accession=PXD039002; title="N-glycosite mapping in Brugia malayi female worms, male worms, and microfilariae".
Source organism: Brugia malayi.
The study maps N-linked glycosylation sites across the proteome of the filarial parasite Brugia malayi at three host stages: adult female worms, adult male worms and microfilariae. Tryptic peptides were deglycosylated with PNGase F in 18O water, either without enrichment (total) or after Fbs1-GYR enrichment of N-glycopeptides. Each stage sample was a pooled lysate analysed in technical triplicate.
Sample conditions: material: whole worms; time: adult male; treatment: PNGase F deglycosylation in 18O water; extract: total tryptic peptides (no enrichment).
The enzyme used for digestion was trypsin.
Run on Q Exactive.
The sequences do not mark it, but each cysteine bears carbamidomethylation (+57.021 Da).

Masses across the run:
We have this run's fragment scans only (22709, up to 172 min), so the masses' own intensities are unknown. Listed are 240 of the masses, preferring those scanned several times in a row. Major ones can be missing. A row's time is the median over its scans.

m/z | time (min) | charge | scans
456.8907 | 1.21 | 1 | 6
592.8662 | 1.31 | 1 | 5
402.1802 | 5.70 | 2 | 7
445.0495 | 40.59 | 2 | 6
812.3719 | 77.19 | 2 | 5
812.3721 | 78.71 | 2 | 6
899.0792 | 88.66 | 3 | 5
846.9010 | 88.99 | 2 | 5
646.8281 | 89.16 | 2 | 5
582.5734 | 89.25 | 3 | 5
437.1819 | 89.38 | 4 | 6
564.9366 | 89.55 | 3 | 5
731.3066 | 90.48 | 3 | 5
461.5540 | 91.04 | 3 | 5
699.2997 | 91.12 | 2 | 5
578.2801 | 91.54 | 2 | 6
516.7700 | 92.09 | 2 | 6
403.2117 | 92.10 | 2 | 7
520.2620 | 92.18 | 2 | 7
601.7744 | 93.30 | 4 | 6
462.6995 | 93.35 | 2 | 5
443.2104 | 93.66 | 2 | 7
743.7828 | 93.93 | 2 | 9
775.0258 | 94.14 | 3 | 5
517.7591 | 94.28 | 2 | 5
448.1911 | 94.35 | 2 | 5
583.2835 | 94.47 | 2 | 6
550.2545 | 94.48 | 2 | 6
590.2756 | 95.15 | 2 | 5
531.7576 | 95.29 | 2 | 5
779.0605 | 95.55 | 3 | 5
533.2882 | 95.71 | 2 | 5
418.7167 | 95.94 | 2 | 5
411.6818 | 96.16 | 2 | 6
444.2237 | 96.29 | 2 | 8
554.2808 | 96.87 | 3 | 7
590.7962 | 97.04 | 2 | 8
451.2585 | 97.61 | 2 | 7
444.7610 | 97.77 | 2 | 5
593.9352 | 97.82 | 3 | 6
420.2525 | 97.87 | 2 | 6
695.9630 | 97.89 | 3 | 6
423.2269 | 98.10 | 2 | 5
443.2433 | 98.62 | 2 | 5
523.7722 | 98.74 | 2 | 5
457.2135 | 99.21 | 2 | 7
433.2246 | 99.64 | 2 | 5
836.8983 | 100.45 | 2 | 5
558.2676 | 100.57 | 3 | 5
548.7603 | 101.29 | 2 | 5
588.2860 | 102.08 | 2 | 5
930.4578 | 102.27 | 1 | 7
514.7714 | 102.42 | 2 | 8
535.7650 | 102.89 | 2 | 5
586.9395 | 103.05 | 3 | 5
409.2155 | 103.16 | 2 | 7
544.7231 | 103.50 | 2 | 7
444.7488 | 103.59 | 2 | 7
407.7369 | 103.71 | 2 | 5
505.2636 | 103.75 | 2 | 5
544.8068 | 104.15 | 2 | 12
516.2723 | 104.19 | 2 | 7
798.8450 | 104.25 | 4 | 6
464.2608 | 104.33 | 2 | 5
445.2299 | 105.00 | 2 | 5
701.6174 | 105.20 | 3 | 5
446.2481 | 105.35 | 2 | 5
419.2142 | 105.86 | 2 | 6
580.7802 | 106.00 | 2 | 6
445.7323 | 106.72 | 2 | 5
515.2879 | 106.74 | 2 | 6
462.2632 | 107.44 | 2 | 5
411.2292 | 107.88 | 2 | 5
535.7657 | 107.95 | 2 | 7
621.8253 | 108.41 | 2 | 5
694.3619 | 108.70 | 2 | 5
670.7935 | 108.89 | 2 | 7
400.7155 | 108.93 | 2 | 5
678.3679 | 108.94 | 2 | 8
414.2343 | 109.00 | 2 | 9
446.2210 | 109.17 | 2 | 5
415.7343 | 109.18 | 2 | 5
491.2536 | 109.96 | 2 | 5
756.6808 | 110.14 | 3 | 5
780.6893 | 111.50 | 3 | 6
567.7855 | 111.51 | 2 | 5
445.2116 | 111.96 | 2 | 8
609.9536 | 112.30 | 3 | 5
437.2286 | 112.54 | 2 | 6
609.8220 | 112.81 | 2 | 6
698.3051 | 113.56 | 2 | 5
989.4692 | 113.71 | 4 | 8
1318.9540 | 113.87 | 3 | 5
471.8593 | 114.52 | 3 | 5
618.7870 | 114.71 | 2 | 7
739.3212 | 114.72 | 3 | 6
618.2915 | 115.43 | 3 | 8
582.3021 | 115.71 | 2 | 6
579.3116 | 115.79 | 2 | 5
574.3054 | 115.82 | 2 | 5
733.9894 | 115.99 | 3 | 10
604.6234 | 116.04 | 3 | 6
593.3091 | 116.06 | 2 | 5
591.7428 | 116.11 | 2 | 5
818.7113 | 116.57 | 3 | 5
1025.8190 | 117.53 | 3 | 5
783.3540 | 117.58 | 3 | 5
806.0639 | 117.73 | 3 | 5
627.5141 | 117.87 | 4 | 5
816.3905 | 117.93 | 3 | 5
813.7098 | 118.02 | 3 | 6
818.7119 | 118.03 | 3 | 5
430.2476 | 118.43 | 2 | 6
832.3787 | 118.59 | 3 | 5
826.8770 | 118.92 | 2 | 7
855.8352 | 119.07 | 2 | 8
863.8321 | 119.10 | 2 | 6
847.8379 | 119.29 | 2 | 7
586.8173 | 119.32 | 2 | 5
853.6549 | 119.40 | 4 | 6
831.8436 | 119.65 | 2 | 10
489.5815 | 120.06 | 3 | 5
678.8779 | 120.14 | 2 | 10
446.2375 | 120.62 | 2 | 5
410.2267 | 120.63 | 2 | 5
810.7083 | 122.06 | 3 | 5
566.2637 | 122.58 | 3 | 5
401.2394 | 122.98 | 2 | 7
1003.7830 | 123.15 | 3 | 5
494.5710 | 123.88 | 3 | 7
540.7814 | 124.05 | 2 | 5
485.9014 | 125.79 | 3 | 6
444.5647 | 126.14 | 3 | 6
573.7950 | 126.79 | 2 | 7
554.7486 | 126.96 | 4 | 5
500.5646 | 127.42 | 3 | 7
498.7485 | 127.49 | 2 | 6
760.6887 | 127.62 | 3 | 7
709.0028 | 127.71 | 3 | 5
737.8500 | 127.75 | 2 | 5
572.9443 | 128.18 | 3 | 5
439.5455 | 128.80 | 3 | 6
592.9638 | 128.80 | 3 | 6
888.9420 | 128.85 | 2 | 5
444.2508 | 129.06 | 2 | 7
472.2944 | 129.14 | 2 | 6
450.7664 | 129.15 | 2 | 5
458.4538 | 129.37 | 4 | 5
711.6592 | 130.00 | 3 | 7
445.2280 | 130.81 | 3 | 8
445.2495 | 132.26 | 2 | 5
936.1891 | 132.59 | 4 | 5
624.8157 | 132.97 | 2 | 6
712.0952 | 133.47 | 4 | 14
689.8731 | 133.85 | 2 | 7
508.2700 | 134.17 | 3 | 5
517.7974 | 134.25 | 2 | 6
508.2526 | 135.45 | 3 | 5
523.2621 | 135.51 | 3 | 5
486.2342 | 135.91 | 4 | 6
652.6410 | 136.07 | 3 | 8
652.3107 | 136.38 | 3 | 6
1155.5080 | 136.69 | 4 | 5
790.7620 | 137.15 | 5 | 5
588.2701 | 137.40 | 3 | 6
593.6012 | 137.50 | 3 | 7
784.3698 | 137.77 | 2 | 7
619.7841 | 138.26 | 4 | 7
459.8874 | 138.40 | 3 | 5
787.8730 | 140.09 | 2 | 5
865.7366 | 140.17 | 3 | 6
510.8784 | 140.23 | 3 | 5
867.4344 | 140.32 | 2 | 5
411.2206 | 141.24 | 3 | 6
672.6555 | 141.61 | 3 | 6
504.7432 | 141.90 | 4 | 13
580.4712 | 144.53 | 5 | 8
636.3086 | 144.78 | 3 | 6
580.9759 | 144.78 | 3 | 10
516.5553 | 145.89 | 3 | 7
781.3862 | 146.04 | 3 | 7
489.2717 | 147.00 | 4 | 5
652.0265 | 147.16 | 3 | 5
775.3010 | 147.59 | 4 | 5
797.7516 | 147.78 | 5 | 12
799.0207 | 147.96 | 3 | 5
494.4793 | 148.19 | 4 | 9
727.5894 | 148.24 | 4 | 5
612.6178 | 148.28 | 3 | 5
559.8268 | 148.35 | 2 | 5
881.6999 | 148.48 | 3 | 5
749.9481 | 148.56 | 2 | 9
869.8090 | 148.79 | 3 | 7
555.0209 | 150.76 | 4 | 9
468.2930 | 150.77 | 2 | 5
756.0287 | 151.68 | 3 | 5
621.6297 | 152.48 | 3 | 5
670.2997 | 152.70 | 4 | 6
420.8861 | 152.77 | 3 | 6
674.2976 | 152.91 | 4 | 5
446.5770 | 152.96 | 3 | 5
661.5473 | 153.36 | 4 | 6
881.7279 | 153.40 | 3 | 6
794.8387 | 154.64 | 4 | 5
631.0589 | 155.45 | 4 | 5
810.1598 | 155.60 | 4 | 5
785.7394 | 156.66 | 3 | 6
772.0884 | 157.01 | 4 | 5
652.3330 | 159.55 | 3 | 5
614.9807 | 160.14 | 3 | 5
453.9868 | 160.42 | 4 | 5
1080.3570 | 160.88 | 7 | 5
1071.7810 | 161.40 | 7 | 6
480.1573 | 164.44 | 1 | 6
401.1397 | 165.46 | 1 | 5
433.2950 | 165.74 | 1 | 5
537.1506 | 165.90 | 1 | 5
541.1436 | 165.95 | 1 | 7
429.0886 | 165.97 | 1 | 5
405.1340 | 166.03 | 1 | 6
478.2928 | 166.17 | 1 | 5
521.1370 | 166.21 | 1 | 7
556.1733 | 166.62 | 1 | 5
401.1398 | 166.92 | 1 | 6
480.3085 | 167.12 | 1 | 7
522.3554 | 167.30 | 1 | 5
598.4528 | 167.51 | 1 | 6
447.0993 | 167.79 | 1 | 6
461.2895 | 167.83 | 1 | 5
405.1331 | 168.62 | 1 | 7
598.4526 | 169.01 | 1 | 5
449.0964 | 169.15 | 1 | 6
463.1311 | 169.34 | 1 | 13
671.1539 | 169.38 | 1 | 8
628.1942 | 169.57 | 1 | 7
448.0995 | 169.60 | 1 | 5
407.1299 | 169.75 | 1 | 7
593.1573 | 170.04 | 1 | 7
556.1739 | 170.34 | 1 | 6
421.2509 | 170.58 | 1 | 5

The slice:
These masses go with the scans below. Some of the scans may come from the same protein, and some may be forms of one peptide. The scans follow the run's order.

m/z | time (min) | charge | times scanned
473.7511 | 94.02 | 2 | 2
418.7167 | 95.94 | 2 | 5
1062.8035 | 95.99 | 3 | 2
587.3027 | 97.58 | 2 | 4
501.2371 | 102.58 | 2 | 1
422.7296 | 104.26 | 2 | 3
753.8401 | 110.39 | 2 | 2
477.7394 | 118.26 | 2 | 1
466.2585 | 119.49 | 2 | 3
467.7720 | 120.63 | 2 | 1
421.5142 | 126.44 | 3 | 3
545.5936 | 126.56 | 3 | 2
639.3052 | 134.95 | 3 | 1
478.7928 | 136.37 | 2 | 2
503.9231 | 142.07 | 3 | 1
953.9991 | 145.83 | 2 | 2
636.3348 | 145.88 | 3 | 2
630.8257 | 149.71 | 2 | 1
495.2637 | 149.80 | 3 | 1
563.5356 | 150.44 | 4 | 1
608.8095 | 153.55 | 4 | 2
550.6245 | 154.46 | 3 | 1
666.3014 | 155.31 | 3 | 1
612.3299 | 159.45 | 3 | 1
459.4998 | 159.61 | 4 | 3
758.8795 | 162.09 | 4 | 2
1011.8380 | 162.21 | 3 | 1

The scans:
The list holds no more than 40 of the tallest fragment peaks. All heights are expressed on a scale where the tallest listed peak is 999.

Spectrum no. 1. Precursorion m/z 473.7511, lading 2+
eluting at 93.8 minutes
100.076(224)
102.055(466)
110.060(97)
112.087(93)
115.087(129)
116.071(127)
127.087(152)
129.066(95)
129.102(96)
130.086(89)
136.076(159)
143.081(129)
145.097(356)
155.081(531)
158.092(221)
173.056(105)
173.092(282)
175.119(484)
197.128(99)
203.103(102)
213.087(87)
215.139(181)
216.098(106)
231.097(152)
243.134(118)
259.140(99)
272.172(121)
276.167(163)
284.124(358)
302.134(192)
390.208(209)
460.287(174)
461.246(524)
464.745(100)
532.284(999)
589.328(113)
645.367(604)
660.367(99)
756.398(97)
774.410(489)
Ions assigned:
* 175.119 = y1
* 276.167 = y2
* 390.208 = y3
* 461.246 = y4
* 532.284 = y5
* 645.367 = y6
* 774.410 = y7
* 173.092 = b2
* 302.134 = b3
* 158.092 = y1-NH3
* 259.140 = y2-NH3
* 756.398 = y7-H2O
* 155.081 = b2-H2O
* 284.124 = b3-H2O
* 145.097 = a2
* 464.745 = precursor-H2O 2+
* 115.087 = int(AA-CO)
* 143.081 = int(AA)
* 203.103 = int(TE-CO)
* 213.087 = int(TE-H2O)
* 215.139 = int(EL-CO)
* 216.098 = int(NT)
* 231.097 = int(TE)
* 243.134 = int(EL)
* 102.055 = Imm-E
* 112.087 = Imm-R-NH3
Proposed sequence: ATELAANTR - very high, 99%
From: Transketolase (bma-tkt-1, A0A0K0IYT1)

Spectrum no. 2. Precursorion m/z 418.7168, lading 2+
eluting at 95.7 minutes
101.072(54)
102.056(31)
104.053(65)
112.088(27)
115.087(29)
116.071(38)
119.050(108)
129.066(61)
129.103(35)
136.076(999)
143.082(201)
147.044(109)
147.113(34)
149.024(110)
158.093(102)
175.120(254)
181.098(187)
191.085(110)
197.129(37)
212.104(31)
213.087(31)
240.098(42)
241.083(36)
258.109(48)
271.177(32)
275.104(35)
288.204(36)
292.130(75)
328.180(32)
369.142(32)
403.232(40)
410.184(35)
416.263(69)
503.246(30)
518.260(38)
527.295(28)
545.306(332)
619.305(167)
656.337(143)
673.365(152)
Ions assigned:
* 175.120 = y1
* 416.263 = y4
* 545.306 = y5
* 292.130 = b2
* 158.093 = y1-NH3
* 527.295 = y5-H2O
* 275.104 = b2-NH3
* 101.072 = a1
* 129.066 = int(GA)
* 102.056 = Imm-E
* 112.088 = Imm-R-NH3
* 136.076 = Imm-Y
Proposed sequence: QYEIGAR - moderate, 80%; YQEIGAR - very low, 5%; none of these - very low, 15%
From: Uncharacterized protein (Bm630, A0A4E9EXP0), if the peptide is right

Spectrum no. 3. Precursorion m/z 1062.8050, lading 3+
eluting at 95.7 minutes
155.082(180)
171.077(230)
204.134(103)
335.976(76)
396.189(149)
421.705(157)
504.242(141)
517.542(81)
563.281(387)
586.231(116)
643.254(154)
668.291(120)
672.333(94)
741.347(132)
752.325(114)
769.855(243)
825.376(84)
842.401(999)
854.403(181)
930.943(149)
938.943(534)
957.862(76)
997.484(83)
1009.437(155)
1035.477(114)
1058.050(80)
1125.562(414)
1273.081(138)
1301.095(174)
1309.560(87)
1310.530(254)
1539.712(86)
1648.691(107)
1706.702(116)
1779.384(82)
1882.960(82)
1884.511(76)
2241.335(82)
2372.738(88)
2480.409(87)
Ions assigned: none made
Proposed sequence: no reliable match

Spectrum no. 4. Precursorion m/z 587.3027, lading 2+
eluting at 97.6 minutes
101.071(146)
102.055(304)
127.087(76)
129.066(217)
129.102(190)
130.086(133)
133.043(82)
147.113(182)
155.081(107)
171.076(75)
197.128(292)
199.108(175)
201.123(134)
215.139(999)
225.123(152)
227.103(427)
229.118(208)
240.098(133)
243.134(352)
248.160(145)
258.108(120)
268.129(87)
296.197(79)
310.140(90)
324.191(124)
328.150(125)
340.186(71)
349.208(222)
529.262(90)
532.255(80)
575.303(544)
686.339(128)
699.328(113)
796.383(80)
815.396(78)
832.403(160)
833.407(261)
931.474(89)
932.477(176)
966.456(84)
Ions assigned:
* 147.113 = y1
* 248.160 = y2
* 349.208 = y3
* 575.303 = y5
* 832.403 = y7
* 931.474 = y8
* 243.134 = b2
* 129.102 = y1-H2O
* 130.086 = y1-NH3
* 686.339 = y6-NH3
* 225.123 = b2-H2O
* 324.191 = b3-H2O
* 102.055 = a1
* 215.139 = a2
* 199.108 = int(PE-CO)
* 201.123 = int(VE-CO)
* 227.103 = int(PE)
* 229.118 = int(VE)
* 240.098 = int(EQ-H2O)
* 258.108 = int(EQ)
* 310.140 = int(PET-H2O)
* 328.150 = int(PET)
* 101.071 = Imm-Q
Proposed sequence: ELVEQPETTK - very high, 99%
From: Uncharacterized protein (Bm630, A0A4E9EXP0)

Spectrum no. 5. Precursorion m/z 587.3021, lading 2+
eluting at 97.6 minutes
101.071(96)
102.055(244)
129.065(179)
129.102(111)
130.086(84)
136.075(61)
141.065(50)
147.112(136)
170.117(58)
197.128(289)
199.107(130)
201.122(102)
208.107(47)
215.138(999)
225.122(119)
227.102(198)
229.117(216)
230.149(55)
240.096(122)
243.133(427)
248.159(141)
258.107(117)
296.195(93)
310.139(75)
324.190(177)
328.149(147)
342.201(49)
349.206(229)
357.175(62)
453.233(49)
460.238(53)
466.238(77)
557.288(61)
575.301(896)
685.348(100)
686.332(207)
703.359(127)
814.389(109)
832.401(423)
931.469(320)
The same precursor as scan 4 and at about the same time. Recurring here: scan 4's b2, y1, y2, y3, y5, y7 and y8.
Ions assigned:
* 147.112 = y1
* 248.159 = y2
* 349.206 = y3
* 575.301 = y5
* 703.359 = y6
* 832.401 = y7
* 931.469 = y8
* 466.238 = y8 2+
* 243.133 = b2
* 342.201 = b3
* 129.102 = y1-H2O
* 130.086 = y1-NH3
* 230.149 = y2-H2O
* 460.238 = y4-H2O
* 557.288 = y5-H2O
* 685.348 = y6-H2O
* 686.332 = y6-NH3
* 814.389 = y7-H2O
* 225.122 = b2-H2O
* 324.190 = b3-H2O
* 453.233 = b4-H2O
* 102.055 = a1
* 215.138 = a2
* 199.107 = int(PE-CO)
* 201.122 = int(VE-CO)
* 227.102 = int(PE)
* 229.117 = int(VE)
* 240.096 = int(EQ-H2O)
* 258.107 = int(EQ)
* 310.139 = int(PET-H2O)
* 328.149 = int(PET)
* 357.175 = int(VEQ)
* 101.071 = Imm-Q
Proposed sequence: ELVEQPETTK - very high, 99%
From: Uncharacterized protein (Bm630, A0A4E9EXP0)

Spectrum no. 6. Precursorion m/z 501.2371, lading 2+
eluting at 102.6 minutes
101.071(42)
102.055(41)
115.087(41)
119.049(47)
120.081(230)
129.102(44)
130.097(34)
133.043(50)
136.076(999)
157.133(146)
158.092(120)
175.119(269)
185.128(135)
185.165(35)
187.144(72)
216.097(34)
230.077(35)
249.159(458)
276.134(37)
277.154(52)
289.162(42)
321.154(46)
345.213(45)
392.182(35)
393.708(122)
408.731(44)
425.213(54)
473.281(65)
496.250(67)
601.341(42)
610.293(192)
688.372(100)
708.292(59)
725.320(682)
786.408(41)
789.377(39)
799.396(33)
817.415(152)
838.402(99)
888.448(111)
Ions assigned:
* 175.119 = y1
* 425.213 = y3
* 496.250 = y4
* 610.293 = y5
* 725.320 = y6
* 838.402 = y7
* 277.154 = b2
* 392.182 = b3
* 158.092 = y1-NH3
* 321.154 = y2-NH3
* 708.292 = y6-NH3
* 249.159 = a2
* 230.077 = int(DN)
* 136.076 = Imm-Y
Proposed sequence: YIDNASYR - very high, 99%
From: Transketolase (bma-tkt-1, A0A0K0IYT1)
Further peaks fit a co-eluting peptide: LAESQNALR (2+, m/z 501.27): b2 185.128, y4 473.281, y5 601.341, y6 688.372, y7 817.415, y8 888.448

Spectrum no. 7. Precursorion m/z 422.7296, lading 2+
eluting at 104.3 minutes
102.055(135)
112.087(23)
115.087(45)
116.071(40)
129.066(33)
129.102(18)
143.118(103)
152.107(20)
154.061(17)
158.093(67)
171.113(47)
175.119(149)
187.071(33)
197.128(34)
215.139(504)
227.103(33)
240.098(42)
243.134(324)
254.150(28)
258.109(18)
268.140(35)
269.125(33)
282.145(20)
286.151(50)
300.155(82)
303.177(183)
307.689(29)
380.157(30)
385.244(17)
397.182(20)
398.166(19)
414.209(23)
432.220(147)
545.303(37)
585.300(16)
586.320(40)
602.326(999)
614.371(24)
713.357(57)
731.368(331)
Ions assigned:
* 175.119 = y1
* 303.177 = y2
* 432.220 = y3
* 545.303 = y4
* 602.326 = y5
* 731.368 = y6
* 243.134 = b2
* 300.155 = b3
* 158.093 = y1-NH3
* 286.151 = y2-NH3
* 414.209 = y3-H2O
* 585.300 = y5-NH3
* 713.357 = y6-H2O
* 282.145 = b3-H2O
* 215.139 = a2
* 143.118 = int(GI-CO)
* 171.113 = int(GI)
* 187.071 = int(EG)
* 240.098 = int(EQ-H2O)
* 258.109 = int(EQ)
* 102.055 = Imm-E
* 112.087 = Imm-R-NH3
Proposed sequence: LEGIEQR - very high, 99%
From: Uncharacterized protein (Bm630, A0A4E9EXP0)

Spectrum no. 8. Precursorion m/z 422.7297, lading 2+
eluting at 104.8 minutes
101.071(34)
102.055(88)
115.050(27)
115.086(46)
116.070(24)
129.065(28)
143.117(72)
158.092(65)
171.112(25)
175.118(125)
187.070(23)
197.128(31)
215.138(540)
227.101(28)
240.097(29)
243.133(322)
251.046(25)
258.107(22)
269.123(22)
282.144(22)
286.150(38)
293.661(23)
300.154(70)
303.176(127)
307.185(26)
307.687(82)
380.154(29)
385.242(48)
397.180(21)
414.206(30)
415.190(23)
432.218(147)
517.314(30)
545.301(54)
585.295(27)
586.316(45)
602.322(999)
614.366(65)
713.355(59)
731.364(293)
The same precursor as scan 7. Shared peaks include that scan's b2, b3, y1, y2, y3, y4, y5 and y6.
Ions assigned:
* 175.118 = y1
* 303.176 = y2
* 432.218 = y3
* 545.301 = y4
* 602.322 = y5
* 731.364 = y6
* 243.133 = b2
* 300.154 = b3
* 158.092 = y1-NH3
* 286.150 = y2-NH3
* 414.206 = y3-H2O
* 415.190 = y3-NH3
* 585.295 = y5-NH3
* 713.355 = y6-H2O
* 282.144 = b3-H2O
* 215.138 = a2
* 143.117 = int(GI-CO)
* 171.112 = int(GI)
* 187.070 = int(EG)
* 240.097 = int(EQ-H2O)
* 258.107 = int(EQ)
* 101.071 = Imm-Q
* 102.055 = Imm-E
Proposed sequence: LEGIEQR - very high, 99%
From: Uncharacterized protein (Bm630, A0A4E9EXP0)

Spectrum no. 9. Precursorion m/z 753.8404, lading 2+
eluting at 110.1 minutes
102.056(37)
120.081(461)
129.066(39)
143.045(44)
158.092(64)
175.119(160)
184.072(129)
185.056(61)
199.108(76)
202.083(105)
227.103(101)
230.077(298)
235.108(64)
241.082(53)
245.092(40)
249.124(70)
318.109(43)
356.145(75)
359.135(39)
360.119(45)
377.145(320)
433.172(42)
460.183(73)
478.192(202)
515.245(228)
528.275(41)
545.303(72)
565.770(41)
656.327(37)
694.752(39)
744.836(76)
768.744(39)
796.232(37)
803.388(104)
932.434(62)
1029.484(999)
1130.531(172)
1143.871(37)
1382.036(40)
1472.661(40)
Ions assigned:
* 175.119 = y1
* 545.303 = y4
* 803.388 = y6
* 932.434 = y7
* 1029.484 = y8
* 515.245 = y8 2+
* 1130.531 = y9
* 565.770 = y9 2+
* 230.077 = b2
* 377.145 = b3
* 478.192 = b4
* 158.092 = y1-NH3
* 528.275 = y4-NH3
* 359.135 = b3-H2O
* 360.119 = b3-NH3
* 460.183 = b4-H2O
* 202.083 = a2
* 744.836 = precursor-H2O 2+
* 199.108 = int(TP)
* 227.103 = int(PE)
* 249.124 = int(FT)
* 356.145 = int(PEE)
* 102.056 = Imm-E
* 120.081 = Imm-F
Proposed sequence: NDFTPEEEEQIR - very high, 99%
From: Skp1-related protein (Bma-skr-2, A0A1I9G090)

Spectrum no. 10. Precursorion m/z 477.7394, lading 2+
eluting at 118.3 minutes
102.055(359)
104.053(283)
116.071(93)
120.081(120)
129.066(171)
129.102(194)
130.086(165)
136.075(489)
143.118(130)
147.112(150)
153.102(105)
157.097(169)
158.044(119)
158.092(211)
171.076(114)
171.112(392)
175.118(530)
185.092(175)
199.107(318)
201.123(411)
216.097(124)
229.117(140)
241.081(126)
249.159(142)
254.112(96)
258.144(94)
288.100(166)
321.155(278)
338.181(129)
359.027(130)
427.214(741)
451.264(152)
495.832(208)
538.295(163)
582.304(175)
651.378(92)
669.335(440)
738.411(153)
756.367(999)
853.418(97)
Ions assigned:
* 175.118 = y1
* 338.181 = y2
* 451.264 = y3
* 582.304 = y4
* 669.335 = y5
* 756.367 = y6
* 853.418 = y7
* 427.214 = y7 2+
* 199.107 = b2
* 158.092 = y1-NH3
* 321.155 = y2-NH3
* 171.112 = a2
* 258.144 = a3
* 157.097 = int(PS-CO)
* 185.092 = int(PS)
* 104.053 = Imm-M
* 136.075 = Imm-Y
Proposed sequence: TPSSMLYR - very high, 99%
From: Bm7847 (Bm7847, A0A1I9GBQ3)

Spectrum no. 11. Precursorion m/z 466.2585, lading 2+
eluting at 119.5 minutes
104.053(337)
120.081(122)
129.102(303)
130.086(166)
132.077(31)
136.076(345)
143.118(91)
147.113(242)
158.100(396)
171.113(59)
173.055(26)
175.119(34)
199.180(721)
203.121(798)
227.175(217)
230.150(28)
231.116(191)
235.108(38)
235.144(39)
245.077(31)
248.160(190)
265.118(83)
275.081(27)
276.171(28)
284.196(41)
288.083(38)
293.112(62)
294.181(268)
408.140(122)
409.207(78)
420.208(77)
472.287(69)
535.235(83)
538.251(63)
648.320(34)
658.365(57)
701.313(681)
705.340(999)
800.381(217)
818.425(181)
Ions assigned:
* 147.113 = y1
* 248.160 = y2
* 420.208 = y4
* 535.235 = y5
* 648.320 = y6
* 705.340 = y7
* 818.425 = y8
* 227.175 = b2
* 284.196 = b3
* 129.102 = y1-H2O
* 130.086 = y1-NH3
* 230.150 = y2-H2O
* 199.180 = a2
* 288.083 = int(DGD)
Proposed sequence: IIGLDGDTK - very high, 99%
From: Transketolase (bma-tkt-1, A0A0K0IYT1)
Further peaks fit a co-eluting peptide: MVYEDFK (2+, m/z 466.22): b2 231.116, y2 294.181, y3 409.207, y4 538.251, y5 701.313, y6 800.381

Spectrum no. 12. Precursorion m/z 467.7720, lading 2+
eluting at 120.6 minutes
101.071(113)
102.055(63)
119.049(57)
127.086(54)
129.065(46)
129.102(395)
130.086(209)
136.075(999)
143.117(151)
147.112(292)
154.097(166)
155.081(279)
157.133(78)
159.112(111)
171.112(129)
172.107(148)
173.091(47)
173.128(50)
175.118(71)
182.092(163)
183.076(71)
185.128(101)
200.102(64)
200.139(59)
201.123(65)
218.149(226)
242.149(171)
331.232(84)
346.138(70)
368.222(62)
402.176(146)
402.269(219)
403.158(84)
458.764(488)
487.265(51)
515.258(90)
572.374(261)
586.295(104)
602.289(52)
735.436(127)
Ions assigned:
* 147.112 = y1
* 218.149 = y2
* 331.232 = y3
* 402.269 = y4
* 572.374 = y6
* 735.436 = y7
* 368.222 = y7 2+
* 200.102 = b2
* 129.102 = y1-H2O
* 130.086 = y1-NH3
* 200.139 = y2-H2O
* 201.123 = y2-NH3
* 182.092 = b2-H2O
* 183.076 = b2-NH3
* 346.138 = b3-NH3
* 402.176 = b4-H2O
* 403.158 = b4-NH3
* 515.258 = b5-H2O
* 586.295 = b6-H2O
* 101.071 = a1
* 172.107 = a2
* 458.764 = precursor-H2O 2+
* 143.117 = int(GI-CO)
* 157.133 = int(IA-CO)
* 171.112 = int(GI)
* 185.128 = int(IA)
* 242.149 = int(GIA)
* 136.075 = Imm-Y
Proposed sequence: QAYGIALAK - very high, 99%
From: Transketolase (bma-tkt-1, A0A0K0IYT1)

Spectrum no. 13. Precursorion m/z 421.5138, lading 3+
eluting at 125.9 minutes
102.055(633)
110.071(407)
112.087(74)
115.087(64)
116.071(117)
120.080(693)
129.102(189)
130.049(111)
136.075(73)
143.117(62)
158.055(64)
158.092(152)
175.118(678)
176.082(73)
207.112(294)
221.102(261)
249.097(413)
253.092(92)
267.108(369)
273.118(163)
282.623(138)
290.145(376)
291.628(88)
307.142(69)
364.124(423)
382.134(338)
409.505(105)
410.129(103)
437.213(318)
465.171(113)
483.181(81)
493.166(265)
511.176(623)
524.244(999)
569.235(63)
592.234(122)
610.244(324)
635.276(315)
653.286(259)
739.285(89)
Ions assigned:
* 175.118 = y1
* 290.145 = y2
* 437.213 = y3
* 524.244 = y4
* 653.286 = y5
* 267.108 = b2
* 382.134 = b3
* 511.176 = b4
* 610.244 = b5
* 739.285 = b6
* 158.092 = y1-NH3
* 273.118 = y2-NH3
* 635.276 = y5-H2O
* 249.097 = b2-H2O
* 364.124 = b3-H2O
* 493.166 = b4-H2O
* 592.234 = b5-H2O
* 102.055 = a1
* 483.181 = a4
* 253.092 = int(HD)
* 110.071 = Imm-H
* 112.087 = Imm-R-NH3
* 120.080 = Imm-F
Proposed sequence: EHDEVESFDR - very high, 99%
From: Uncharacterized protein (Bm630, A0A4E9EXP0)

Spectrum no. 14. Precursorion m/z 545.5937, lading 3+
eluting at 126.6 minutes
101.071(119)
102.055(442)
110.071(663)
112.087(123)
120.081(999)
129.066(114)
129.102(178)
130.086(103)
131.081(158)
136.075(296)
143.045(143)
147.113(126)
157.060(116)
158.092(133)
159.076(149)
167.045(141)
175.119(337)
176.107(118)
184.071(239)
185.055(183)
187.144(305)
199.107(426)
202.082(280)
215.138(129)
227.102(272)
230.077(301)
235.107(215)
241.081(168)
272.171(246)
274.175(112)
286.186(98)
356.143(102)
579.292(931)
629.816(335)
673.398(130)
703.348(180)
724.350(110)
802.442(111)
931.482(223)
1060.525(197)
Against scan 9, the neutral mass is about 128.09 Da heavier. Shared peaks include scan 9's b2. Shifted by that mass, divided by the ion's charge: scan 9's y4 to 673.398 (y5 here), y6 to 931.482 (y7 here), y7 to 1060.525 (y8 here), y8 2+ to 579.292 (y9 2+ here), y9 2+ to 629.816 (y10 2+ here).
Ions assigned:
* 147.113 = y1
* 673.398 = y5
* 802.442 = y6
* 931.482 = y7
* 1060.525 = y8
* 579.292 = y9 2+
* 629.816 = y10 2+
* 703.348 = y11 2+
* 230.077 = b2
* 129.102 = y1-H2O
* 130.086 = y1-NH3
* 286.186 = y2-NH3
* 202.082 = a2
* 199.107 = int(TP)
* 227.102 = int(PE)
* 356.143 = int(PEE)
* 101.071 = Imm-Q
* 102.055 = Imm-E
* 112.087 = Imm-R-NH3
* 120.081 = Imm-F
Proposed sequence: NDFTPEEEEQIRK - very high, 99%
From: a variant or close relative of Skp1-related protein (Bma-skr-2, A0A1I9G090)

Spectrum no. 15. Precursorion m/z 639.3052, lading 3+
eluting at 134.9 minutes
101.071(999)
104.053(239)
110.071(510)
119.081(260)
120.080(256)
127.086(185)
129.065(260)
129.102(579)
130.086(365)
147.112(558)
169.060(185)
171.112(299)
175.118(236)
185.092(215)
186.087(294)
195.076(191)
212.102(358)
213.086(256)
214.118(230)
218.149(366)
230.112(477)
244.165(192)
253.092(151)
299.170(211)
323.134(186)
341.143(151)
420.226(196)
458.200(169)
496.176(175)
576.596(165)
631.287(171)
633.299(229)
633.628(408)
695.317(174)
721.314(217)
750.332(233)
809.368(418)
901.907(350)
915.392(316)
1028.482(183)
Ions assigned:
* 147.112 = y1
* 218.149 = y2
* 420.226 = y4
* 721.314 = y7
* 915.392 = y9
* 458.200 = y9 2+
* 1028.482 = y10
* 809.368 = y15 2+
* 901.907 = y17 2+
* 171.112 = b2
* 299.170 = b3
* 129.102 = y1-H2O
* 130.086 = y1-NH3
* 750.332 = y14-NH3 2+
* 633.299 = precursor-H2O 3+
* 633.628 = precursor-NH3 3+
* 186.087 = int(GQ)
* 212.102 = int(QT-H2O)
* 230.112 = int(QT)
* 253.092 = int(HD)
* 101.071 = Imm-Q
* 104.053 = Imm-M
* 110.071 = Imm-H
Proposed sequence: LGQTQQTMLGHDADAMAK - very high, 99%
From: Transketolase (bma-tkt-1, A0A0K0IYT1)

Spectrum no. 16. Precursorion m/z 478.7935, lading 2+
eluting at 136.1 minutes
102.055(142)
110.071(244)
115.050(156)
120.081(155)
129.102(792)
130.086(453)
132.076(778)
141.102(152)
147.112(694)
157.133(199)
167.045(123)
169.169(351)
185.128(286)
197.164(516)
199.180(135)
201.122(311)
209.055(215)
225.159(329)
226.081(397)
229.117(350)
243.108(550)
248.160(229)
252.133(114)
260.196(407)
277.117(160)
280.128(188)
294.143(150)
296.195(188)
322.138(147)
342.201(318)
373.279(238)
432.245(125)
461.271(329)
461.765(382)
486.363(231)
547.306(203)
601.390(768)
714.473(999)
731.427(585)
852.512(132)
Ions assigned:
* 147.112 = y1
* 260.196 = y2
* 373.279 = y3
* 486.363 = y4
* 601.390 = y5
* 714.473 = y6
* 243.108 = b2
* 129.102 = y1-H2O
* 130.086 = y1-NH3
* 226.081 = b2-NH3
* 342.201 = int(IDI)
Proposed sequence: NQIDILLK - very high, 99%
From: Uncharacterized protein (Bm630, A0A4E9EXP0)

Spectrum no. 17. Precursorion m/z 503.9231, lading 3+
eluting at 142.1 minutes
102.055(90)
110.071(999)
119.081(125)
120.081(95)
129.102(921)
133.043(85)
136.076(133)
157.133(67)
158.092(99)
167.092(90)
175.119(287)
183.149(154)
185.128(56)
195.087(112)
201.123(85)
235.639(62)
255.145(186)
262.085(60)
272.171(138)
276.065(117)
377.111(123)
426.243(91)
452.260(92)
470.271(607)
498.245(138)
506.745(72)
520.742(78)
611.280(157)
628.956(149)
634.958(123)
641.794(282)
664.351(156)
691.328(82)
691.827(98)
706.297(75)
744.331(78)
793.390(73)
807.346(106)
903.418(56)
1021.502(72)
Ions assigned:
* 175.119 = y1
* 272.171 = y2
* 470.271 = y4
* 235.639 = y4 2+
* 664.351 = y6
* 793.390 = y7
* 1021.502 = y9
* 641.794 = y11 2+
* 691.328 = y12 2+
* 903.418 = b8
* 520.742 = b9 2+
* 158.092 = y1-NH3
* 255.145 = y2-NH3
* 452.260 = y4-H2O
* 611.280 = b11-NH3 2+
* 498.245 = precursor-NH3 3+
* 167.092 = int(GH-CO)
* 195.087 = int(GH)
* 201.123 = int(VT)
* 262.085 = int(TC)
* 276.065 = int(CD)
* 377.111 = int(TCD)
* 102.055 = Imm-E
* 110.071 = Imm-H
* 133.043 = Imm-C(cam)
* 691.827 = y12 2+ isotope
Proposed sequence: KVTCDLEGHPTPR - very high, 99%
From: Transketolase (bma-tkt-1, A0A0K0IYT1)

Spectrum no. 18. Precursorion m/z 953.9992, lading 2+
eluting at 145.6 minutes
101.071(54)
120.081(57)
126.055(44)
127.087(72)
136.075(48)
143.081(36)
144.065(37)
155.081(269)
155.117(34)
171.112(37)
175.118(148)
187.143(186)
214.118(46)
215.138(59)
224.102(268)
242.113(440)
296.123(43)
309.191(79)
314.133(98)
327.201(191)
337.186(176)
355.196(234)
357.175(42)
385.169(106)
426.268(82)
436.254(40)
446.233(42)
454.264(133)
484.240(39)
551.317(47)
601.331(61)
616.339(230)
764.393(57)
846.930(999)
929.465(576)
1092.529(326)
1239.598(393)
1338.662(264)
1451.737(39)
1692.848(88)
Ions assigned:
* 175.118 = y1
* 446.233 = y4
* 616.339 = y6
* 929.465 = y9
* 1092.529 = y10
* 1239.598 = y11
* 1338.662 = y12
* 1451.737 = y13
* 1692.848 = y16
* 846.930 = y16 2+
* 215.138 = b2
* 551.317 = b6-H2O
* 187.143 = a2
* 127.087 = int(PG-CO)
* 143.081 = int(AA)
* 155.081 = int(PG)
* 171.112 = int(AV)
* 224.102 = int(PGS-H2O)
* 242.113 = int(PGS)
* 296.123 = int(PTD-H2O)
* 314.133 = int(PTD)
* 355.196 = int(IPGS)
* 357.175 = int(DAVA)
* 385.169 = int(PTDA)
* 454.264 = int(PGSIV)
* 484.240 = int(PTDAV)
* 601.331 = int(PGSIVF)
* 120.081 = Imm-F
* 136.075 = Imm-Y
Proposed sequence: TIPGSIVFYPTDAVAAER - very high, 99%
From: Transketolase (bma-tkt-1, A0A0K0IYT1)

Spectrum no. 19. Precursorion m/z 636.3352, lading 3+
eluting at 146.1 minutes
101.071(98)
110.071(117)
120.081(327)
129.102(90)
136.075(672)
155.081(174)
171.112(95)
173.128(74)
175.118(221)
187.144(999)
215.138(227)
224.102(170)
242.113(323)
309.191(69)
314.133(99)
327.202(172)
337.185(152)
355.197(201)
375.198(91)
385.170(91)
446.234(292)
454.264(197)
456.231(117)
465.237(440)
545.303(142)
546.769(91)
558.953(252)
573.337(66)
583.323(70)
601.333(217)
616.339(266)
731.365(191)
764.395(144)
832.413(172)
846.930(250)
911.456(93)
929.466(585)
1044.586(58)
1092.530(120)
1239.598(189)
Same neutral mass as scan 18, in a different charge state. Recurring here: that scan's b2, y1, y4, y6, y9, y10, y11 and y16 2+.
Ions assigned:
* 175.118 = y1
* 375.198 = y3
* 446.234 = y4
* 545.303 = y5
* 616.339 = y6
* 731.365 = y7
* 832.413 = y8
* 929.466 = y9
* 465.237 = y9 2+
* 1092.530 = y10
* 546.769 = y10 2+
* 1239.598 = y11
* 846.930 = y16 2+
* 215.138 = b2
* 911.456 = y9-H2O
* 456.231 = y9-H2O 2+
* 187.144 = a2
* 155.081 = int(PG)
* 171.112 = int(AV)
* 224.102 = int(PGS-H2O)
* 242.113 = int(PGS)
* 314.133 = int(PTD)
* 355.197 = int(IPGS)
* 385.170 = int(PTDA)
* 454.264 = int(PGSIV)
* 601.333 = int(PGSIVF)
* 120.081 = Imm-F
* 136.075 = Imm-Y
Proposed sequence: TIPGSIVFYPTDAVAAER - very high, 99%
From: Transketolase (bma-tkt-1, A0A0K0IYT1)

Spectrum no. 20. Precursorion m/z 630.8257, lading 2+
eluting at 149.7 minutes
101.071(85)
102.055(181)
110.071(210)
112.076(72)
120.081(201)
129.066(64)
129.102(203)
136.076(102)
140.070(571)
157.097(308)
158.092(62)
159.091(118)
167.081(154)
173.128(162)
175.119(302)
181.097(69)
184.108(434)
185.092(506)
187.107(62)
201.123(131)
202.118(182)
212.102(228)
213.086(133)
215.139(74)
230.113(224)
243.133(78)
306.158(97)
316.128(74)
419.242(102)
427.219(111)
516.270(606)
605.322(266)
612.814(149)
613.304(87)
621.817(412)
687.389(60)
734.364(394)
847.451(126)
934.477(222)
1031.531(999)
Ions assigned:
* 175.119 = y1
* 306.158 = y2
* 419.242 = y3
* 605.322 = y4
* 734.364 = y5
* 847.451 = y6
* 934.477 = y7
* 1031.531 = y8
* 516.270 = y8 2+
* 230.113 = b2
* 158.092 = y1-NH3
* 212.102 = b2-H2O
* 213.086 = b2-NH3
* 101.071 = a1
* 202.118 = a2
* 621.817 = precursor-H2O 2+
* 157.097 = int(PS-CO)
* 167.081 = int(PS-H2O)
* 173.128 = int(SI-CO)
* 185.092 = int(PS)
* 201.123 = int(SI)
* 215.139 = int(IE-CO)
* 243.133 = int(IE)
* 316.128 = int(EW)
* 427.219 = int(PSIE)
* 102.055 = Imm-E
* 159.091 = Imm-W
Proposed sequence: QTPSIEWLMR - very high, 99%
From: Bm7847 (Bm7847, A0A1I9GBQ3)

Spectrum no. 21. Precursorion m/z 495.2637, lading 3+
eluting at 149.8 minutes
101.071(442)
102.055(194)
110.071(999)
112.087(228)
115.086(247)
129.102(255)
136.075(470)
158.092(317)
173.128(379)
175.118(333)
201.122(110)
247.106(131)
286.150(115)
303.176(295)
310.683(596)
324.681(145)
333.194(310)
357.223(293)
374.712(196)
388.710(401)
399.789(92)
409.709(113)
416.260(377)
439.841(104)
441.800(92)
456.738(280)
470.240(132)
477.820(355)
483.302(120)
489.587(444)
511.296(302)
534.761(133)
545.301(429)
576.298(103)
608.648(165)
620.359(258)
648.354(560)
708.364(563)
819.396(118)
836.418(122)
Ions assigned:
* 175.118 = y1
* 303.176 = y3
* 416.260 = y4
* 545.301 = y5
* 708.364 = y6
* 836.418 = y7
* 201.122 = b2
* 357.223 = b3
* 511.296 = b5
* 648.354 = b6
* 324.681 = b6 2+
* 388.710 = b7 2+
* 470.240 = b8 2+
* 534.761 = b9 2+
* 158.092 = y1-NH3
* 286.150 = y3-NH3
* 819.396 = y7-NH3
* 409.709 = y7-H2O 2+
* 173.128 = a2
* 483.302 = a5
* 620.359 = a6
* 489.587 = precursor-NH3 3+
* 101.071 = Imm-Q
* 102.055 = Imm-E
* 110.071 = Imm-H
* 112.087 = Imm-R-NH3
* 136.075 = Imm-Y
Proposed sequence: SLRPGHQYEIGAR - very high, 99%
From: Uncharacterized protein (Bm630, A0A4E9EXP0)

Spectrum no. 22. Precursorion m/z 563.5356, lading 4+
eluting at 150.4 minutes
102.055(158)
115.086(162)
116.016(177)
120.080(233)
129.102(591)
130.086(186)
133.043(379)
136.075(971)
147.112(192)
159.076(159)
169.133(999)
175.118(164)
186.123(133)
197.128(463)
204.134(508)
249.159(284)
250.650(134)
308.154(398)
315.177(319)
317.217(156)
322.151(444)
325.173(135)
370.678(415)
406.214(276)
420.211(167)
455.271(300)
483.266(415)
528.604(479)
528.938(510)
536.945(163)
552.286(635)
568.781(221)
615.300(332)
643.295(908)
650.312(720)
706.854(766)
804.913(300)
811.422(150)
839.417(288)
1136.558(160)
Ions assigned:
* 147.112 = y1
* 204.134 = y2
* 317.217 = y3
* 1136.558 = y10
* 568.781 = y10 2+
* 650.312 = y11 2+
* 706.854 = y12 2+
* 804.913 = y14 2+
* 536.945 = y14 3+
* 159.076 = b2
* 315.177 = b3
* 483.266 = b5
* 643.295 = b6
* 322.151 = b6 2+
* 370.678 = b7 2+
* 839.417 = b8
* 420.211 = b8 2+
* 129.102 = y1-H2O
* 130.086 = y1-NH3
* 186.123 = y2-H2O
* 455.271 = a5
* 615.300 = a6
* 811.422 = a8
* 169.133 = int(PV-CO)
* 197.128 = int(PV)
* 102.055 = Imm-E
* 120.080 = Imm-F
* 133.043 = Imm-C(cam)
* 136.075 = Imm-Y
Proposed sequence: TGRPACPVIYGNDEKFEIGK - very high, 99%
From: Transketolase (bma-tkt-1, A0A0K0IYT1)

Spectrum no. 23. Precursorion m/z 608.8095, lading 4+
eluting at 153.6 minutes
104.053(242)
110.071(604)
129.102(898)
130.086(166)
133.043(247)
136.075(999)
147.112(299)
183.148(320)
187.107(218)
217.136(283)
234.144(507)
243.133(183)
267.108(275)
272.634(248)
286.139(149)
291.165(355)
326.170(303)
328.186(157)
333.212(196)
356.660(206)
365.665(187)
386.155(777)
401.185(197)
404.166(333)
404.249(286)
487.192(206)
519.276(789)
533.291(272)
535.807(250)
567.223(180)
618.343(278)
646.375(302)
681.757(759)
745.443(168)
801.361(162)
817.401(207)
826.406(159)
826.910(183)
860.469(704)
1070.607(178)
Ions assigned:
* 147.112 = y1
* 234.144 = y2
* 333.212 = y3
* 519.276 = y5
* 618.343 = y6
* 826.406 = b14 2+
* 129.102 = y1-H2O
* 130.086 = y1-NH3
* 817.401 = b14-H2O 2+
* 217.136 = a2
* 286.139 = int(VGE)
* 104.053 = Imm-M
* 110.071 = Imm-H
* 136.075 = Imm-Y
* 826.910 = b14 2+ isotope
Proposed sequence: MLKEELQQLHEQGSYVGEVSK - high, 90%
From: 26S proteasome regulatory subunit 8 (bma-rpt-6, A0A0J9XQZ3)
Further peaks fit a co-eluting peptide: HEHPATGACGDNDPIDVIEIGSK (4+, m/z 608.78): b2 267.108, y3 291.165, b3 404.166, y4 404.249, y5 533.291, y6 646.375, y7 745.443, b8 801.361, y8 860.469, y10 1070.607

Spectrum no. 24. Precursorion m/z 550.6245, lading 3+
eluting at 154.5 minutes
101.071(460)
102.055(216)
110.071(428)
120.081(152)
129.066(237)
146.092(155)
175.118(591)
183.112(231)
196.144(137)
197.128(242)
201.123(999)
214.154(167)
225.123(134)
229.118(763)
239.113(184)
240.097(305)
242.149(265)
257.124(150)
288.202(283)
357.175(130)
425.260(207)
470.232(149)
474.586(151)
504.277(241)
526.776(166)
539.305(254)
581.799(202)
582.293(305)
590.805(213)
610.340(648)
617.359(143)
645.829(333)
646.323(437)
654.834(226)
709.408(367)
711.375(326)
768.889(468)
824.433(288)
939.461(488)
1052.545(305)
Ions assigned:
* 175.118 = y1
* 288.202 = y2
* 425.260 = y3
* 539.305 = y4
* 610.340 = y5
* 709.408 = y6
* 824.433 = y7
* 939.461 = y8
* 470.232 = y8 2+
* 1052.545 = y9
* 526.776 = y9 2+
* 590.805 = y10 2+
* 654.834 = y11 2+
* 711.375 = y12 2+
* 474.586 = y12 3+
* 768.889 = y13 2+
* 229.118 = b2
* 581.799 = y10-H2O 2+
* 582.293 = y10-NH3 2+
* 645.829 = y11-H2O 2+
* 646.323 = y11-NH3 2+
* 201.123 = a2
* 214.154 = int(IQ-CO)
* 242.149 = int(IQ)
* 257.124 = int(QQ)
* 357.175 = int(DIQ)
* 101.071 = Imm-Q
* 110.071 = Imm-H
Proposed sequence: IDIQQLDDVANHLR - very high, 99%
From: Transketolase (bma-tkt-1, A0A0K0IYT1)

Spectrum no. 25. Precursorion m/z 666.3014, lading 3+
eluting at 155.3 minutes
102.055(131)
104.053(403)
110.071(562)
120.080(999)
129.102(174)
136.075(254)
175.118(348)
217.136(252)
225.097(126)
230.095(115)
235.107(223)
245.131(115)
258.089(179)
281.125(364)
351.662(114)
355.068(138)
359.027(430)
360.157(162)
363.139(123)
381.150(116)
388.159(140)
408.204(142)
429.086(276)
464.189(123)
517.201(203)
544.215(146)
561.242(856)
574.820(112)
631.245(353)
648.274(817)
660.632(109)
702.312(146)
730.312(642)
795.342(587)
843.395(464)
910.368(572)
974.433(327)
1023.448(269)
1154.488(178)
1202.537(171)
Ions assigned:
* 175.118 = y1
* 464.189 = y3
* 561.242 = y4
* 281.125 = y4 2+
* 648.274 = y5
* 795.342 = y6
* 910.368 = y7
* 1023.448 = y8
* 1154.488 = y9
* 388.159 = b3
* 517.201 = b4
* 631.245 = b5
* 730.312 = b6
* 843.395 = b7
* 974.433 = b8
* 1202.537 = b10
* 544.215 = y4-NH3
* 702.312 = a6
* 217.136 = int(IM-CO)
* 225.097 = int(SH)
* 230.095 = int(PC-CO)
* 235.107 = int(FS)
* 245.131 = int(IM)
* 258.089 = int(PC)
* 360.157 = int(MLD)
* 363.139 = int(HEN-H2O)
* 381.150 = int(HEN)
* 102.055 = Imm-E
* 104.053 = Imm-M
* 110.071 = Imm-H
* 120.080 = Imm-F
* 136.075 = Imm-Y
Proposed sequence: YSHENVIMLDFSPCER - very high, 99%
From: Eukaryotic translation initiation factor 3 subunit B (bma-eif-3.b, A0A0H5S798)

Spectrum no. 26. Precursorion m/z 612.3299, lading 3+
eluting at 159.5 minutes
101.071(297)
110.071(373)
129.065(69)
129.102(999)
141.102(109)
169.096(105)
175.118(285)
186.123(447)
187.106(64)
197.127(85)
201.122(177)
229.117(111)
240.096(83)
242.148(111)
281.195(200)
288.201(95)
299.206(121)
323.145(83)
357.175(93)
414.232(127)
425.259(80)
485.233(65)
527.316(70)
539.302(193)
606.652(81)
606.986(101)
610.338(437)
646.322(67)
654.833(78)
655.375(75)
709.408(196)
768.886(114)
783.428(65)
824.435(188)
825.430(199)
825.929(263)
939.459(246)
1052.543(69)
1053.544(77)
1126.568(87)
Relative to scan 24, the neutral mass is about 185.12 Da heavier. Recurring here: scan 24's y4, y5, y6, y7, y8, y9, y11 2+ and y13 2+. Shifted by that mass: scan 24's b2 to 414.232 (b4 here).
Ions assigned:
* 175.118 = y1
* 288.201 = y2
* 425.259 = y3
* 539.302 = y4
* 610.338 = y5
* 709.408 = y6
* 824.435 = y7
* 939.459 = y8
* 1052.543 = y9
* 654.833 = y11 2+
* 768.886 = y13 2+
* 825.430 = y14 2+
* 186.123 = b2
* 299.206 = b3
* 414.232 = b4
* 527.316 = b5
* 655.375 = b6
* 783.428 = b7
* 1126.568 = b10
* 646.322 = y11-NH3 2+
* 169.096 = b2-NH3
* 281.195 = b3-H2O
* 141.102 = b3-H2O 2+
* 606.652 = precursor-NH3 3+
* 201.122 = int(ID-CO)
* 229.117 = int(ID)
* 242.148 = int(IQ)
* 323.145 = int(ANH)
* 357.175 = int(DIQ)
* 485.233 = int(DIQQ)
* 101.071 = Imm-Q
* 110.071 = Imm-H
* 606.986 = precursor-NH3 3+ isotope
* 825.929 = y14 2+ isotope
* 1053.544 = y9 isotope
Proposed sequence: GKIDIQQLDDVANHLR - very high, 99%
From: Transketolase (bma-tkt-1, A0A0K0IYT1)

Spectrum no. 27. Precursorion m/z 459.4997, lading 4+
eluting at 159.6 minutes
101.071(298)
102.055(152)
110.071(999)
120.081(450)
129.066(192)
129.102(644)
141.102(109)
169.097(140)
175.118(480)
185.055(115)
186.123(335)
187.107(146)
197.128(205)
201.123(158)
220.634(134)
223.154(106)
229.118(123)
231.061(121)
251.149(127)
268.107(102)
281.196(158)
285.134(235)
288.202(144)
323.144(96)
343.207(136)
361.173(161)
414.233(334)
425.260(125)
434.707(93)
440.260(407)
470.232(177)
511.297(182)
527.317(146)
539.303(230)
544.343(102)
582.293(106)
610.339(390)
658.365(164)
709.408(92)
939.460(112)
Same neutral mass as scan 26, in a different charge state and at about the same time. The peaks in common include scan 26's b5, y1, y2, y3, y4, y5, y6 and y8.
Ions assigned:
* 175.118 = y1
* 288.202 = y2
* 425.260 = y3
* 539.303 = y4
* 610.339 = y5
* 709.408 = y6
* 939.460 = y8
* 470.232 = y8 2+
* 186.123 = b2
* 414.233 = b4
* 527.317 = b5
* 582.293 = y10-NH3 2+
* 169.097 = b2-NH3
* 281.196 = b3-H2O
* 141.102 = b3-H2O 2+
* 201.123 = int(ID-CO)
* 223.154 = int(HL-CO)
* 229.118 = int(ID)
* 231.061 = int(DD)
* 251.149 = int(HL)
* 323.144 = int(ANH)
* 101.071 = Imm-Q
* 110.071 = Imm-H
Proposed sequence: GKIDIQQLDDVANHLR - very high, 99%
From: Transketolase (bma-tkt-1, A0A0K0IYT1)

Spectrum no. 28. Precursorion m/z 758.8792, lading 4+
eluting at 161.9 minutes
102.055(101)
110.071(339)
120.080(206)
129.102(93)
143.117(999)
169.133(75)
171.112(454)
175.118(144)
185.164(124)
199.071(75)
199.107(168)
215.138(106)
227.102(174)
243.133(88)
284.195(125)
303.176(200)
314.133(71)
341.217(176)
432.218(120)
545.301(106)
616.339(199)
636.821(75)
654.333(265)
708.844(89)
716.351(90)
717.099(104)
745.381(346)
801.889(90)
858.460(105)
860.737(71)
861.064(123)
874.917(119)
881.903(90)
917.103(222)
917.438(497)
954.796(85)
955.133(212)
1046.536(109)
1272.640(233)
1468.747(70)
Ions assigned:
* 175.118 = y1
* 303.176 = y2
* 432.218 = y3
* 545.301 = y4
* 616.339 = y5
* 745.381 = y6
* 858.460 = y7
* 1046.536 = y9
* 1272.640 = y11
* 636.821 = y11 2+
* 1468.747 = y13
* 917.103 = y24 3+
* 954.796 = y25 3+
* 716.351 = y25 4+
* 171.112 = b2
* 284.195 = b3
* 341.217 = b4
* 143.117 = a2
* 199.107 = int(PE-CO)
* 215.138 = int(TI)
* 227.102 = int(PE)
* 243.133 = int(IE)
* 314.133 = int(PES)
* 102.055 = Imm-E
* 110.071 = Imm-H
* 917.438 = y24 3+ isotope
* 955.133 = y25 3+ isotope
Proposed sequence: GIIGIEDEDNWHGKPVPESTIEAIEQR - very high, 99%
From: Transketolase (bma-tkt-1, A0A0K0IYT1)

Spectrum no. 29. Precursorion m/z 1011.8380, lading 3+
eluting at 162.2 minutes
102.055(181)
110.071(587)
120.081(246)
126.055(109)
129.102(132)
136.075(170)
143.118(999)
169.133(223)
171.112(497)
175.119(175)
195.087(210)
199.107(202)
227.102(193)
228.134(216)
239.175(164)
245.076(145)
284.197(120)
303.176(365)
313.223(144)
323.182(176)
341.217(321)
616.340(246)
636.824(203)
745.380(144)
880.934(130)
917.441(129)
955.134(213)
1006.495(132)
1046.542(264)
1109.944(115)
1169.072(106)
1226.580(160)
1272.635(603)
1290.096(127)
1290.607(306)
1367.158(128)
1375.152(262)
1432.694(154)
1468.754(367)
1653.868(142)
Ions assigned:
* 175.119 = y1
* 303.176 = y2
* 616.340 = y5
* 745.380 = y6
* 1046.542 = y9
* 1272.635 = y11
* 636.824 = y11 2+
* 1468.754 = y13
* 1653.868 = y15
* 1290.096 = y22 2+
* 1375.152 = y24 2+
* 171.112 = b2
* 284.197 = b3
* 341.217 = b4
* 880.934 = b16 2+
* 143.118 = a2
* 313.223 = a4
* 195.087 = int(HG)
* 199.107 = int(PE-CO)
* 227.102 = int(PE)
* 245.076 = int(ED)
* 323.182 = int(HGK)
* 102.055 = Imm-E
* 110.071 = Imm-H
* 1290.607 = y22 2+ isotope
Proposed sequence: GIIGIEDEDNWHGKPVPESTIEAIEQR via the M+1 peak - high, 90%
From: Transketolase (bma-tkt-1, A0A0K0IYT1)

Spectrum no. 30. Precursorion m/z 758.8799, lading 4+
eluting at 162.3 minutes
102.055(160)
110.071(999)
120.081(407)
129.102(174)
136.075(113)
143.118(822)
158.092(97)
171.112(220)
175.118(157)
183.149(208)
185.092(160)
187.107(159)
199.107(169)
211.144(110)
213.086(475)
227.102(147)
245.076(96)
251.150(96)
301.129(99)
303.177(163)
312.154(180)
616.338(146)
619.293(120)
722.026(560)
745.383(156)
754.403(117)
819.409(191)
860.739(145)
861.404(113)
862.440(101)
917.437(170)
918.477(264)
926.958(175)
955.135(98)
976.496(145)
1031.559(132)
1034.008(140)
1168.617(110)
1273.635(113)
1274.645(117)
The same precursor as scan 28 and at about the same time. The peaks in common include scan 28's b2, y1, y2, y5 and y6.
Ions assigned:
* 175.118 = y1
* 303.177 = y2
* 616.338 = y5
* 745.383 = y6
* 171.112 = b2
* 158.092 = y1-NH3
* 143.118 = a2
* 102.055 = Imm-E
* 110.071 = Imm-H
Proposed sequence: GIIGIEDEDNWHGKPVPESTIEAIEQR - low, 60%; none of these - low, 40%
From: Transketolase (bma-tkt-1, A0A0K0IYT1), if the peptide is right

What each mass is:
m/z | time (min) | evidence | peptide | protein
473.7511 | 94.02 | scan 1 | ATELAANTR | bma-tkt-1
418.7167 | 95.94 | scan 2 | QYEIGAR (uncertain) | Bm630, if the peptide is right
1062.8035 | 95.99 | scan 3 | unknown | -
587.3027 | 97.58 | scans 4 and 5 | ELVEQPETTK | Bm630
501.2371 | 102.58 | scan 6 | YIDNASYR | bma-tkt-1
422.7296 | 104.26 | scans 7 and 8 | LEGIEQR | Bm630
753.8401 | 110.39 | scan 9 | NDFTPEEEEQIR | Bma-skr-2
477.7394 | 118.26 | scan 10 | TPSSMLYR | Bm7847 (A0A1I9GBQ3)
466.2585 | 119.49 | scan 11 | IIGLDGDTK | bma-tkt-1
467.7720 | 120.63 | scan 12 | QAYGIALAK | bma-tkt-1
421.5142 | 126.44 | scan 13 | EHDEVESFDR | Bm630
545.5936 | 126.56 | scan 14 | NDFTPEEEEQIRK | a variant or close relative of Bma-skr-2
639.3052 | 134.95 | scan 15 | LGQTQQTMLGHDADAMAK | bma-tkt-1
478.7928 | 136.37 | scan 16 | NQIDILLK | Bm630
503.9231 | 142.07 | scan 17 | KVTCDLEGHPTPR | bma-tkt-1
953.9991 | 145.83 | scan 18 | TIPGSIVFYPTDAVAAER | bma-tkt-1
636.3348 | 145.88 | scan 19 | TIPGSIVFYPTDAVAAER | bma-tkt-1
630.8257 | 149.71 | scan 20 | QTPSIEWLMR | Bm7847 (A0A1I9GBQ3)
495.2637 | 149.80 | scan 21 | SLRPGHQYEIGAR | Bm630
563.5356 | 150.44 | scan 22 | TGRPACPVIYGNDEKFEIGK | bma-tkt-1
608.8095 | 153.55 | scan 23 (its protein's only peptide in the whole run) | MLKEELQQLHEQGSYVGEVSK | bma-rpt-6 (rests on one peptide)
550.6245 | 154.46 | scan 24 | IDIQQLDDVANHLR | bma-tkt-1
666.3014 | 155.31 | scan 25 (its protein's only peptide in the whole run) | YSHENVIMLDFSPCER | bma-eif-3.b (rests on one peptide)
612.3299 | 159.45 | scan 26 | GKIDIQQLDDVANHLR | bma-tkt-1
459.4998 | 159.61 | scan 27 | GKIDIQQLDDVANHLR | bma-tkt-1
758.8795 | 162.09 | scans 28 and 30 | GIIGIEDEDNWHGKPVPESTIEAIEQR | bma-tkt-1
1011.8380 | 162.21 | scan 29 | GIIGIEDEDNWHGKPVPESTIEAIEQR via the M+1 peak | bma-tkt-1

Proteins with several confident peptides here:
- Scans 1, 6, 11, 12, 15, 17, 18, 19, 22, 24, 26, 27, 28 and 29: 11 peptides of Transketolase (bma-tkt-1, A0A0K0IYT1). These scans cover residues 2-17, 96-108, 135-142, 181-198, 244-270, 317-325, 333-341, 437-463 and 470-489 of its 622 residues. Scan 30 may belong here too.
- Scans 4, 5, 7, 8, 13, 16 and 21: 5 peptides of Uncharacterized protein (Bm630, A0A4E9EXP0). These scans cover residues 100-109, 117-129, 207-216, 223-230 and 279-285 of its 416 residues. Scan 2 may belong here too.
- Scans 9 and 14: 2 peptides of Skp1-related protein (Bma-skr-2, A0A1I9G090) or of its close relatives.
- Scans 10 and 20: 2 peptides of Bm7847 (Bm7847, A0A1I9GBQ3). These scans cover residues 47-54 and 131-140 of its 142 residues.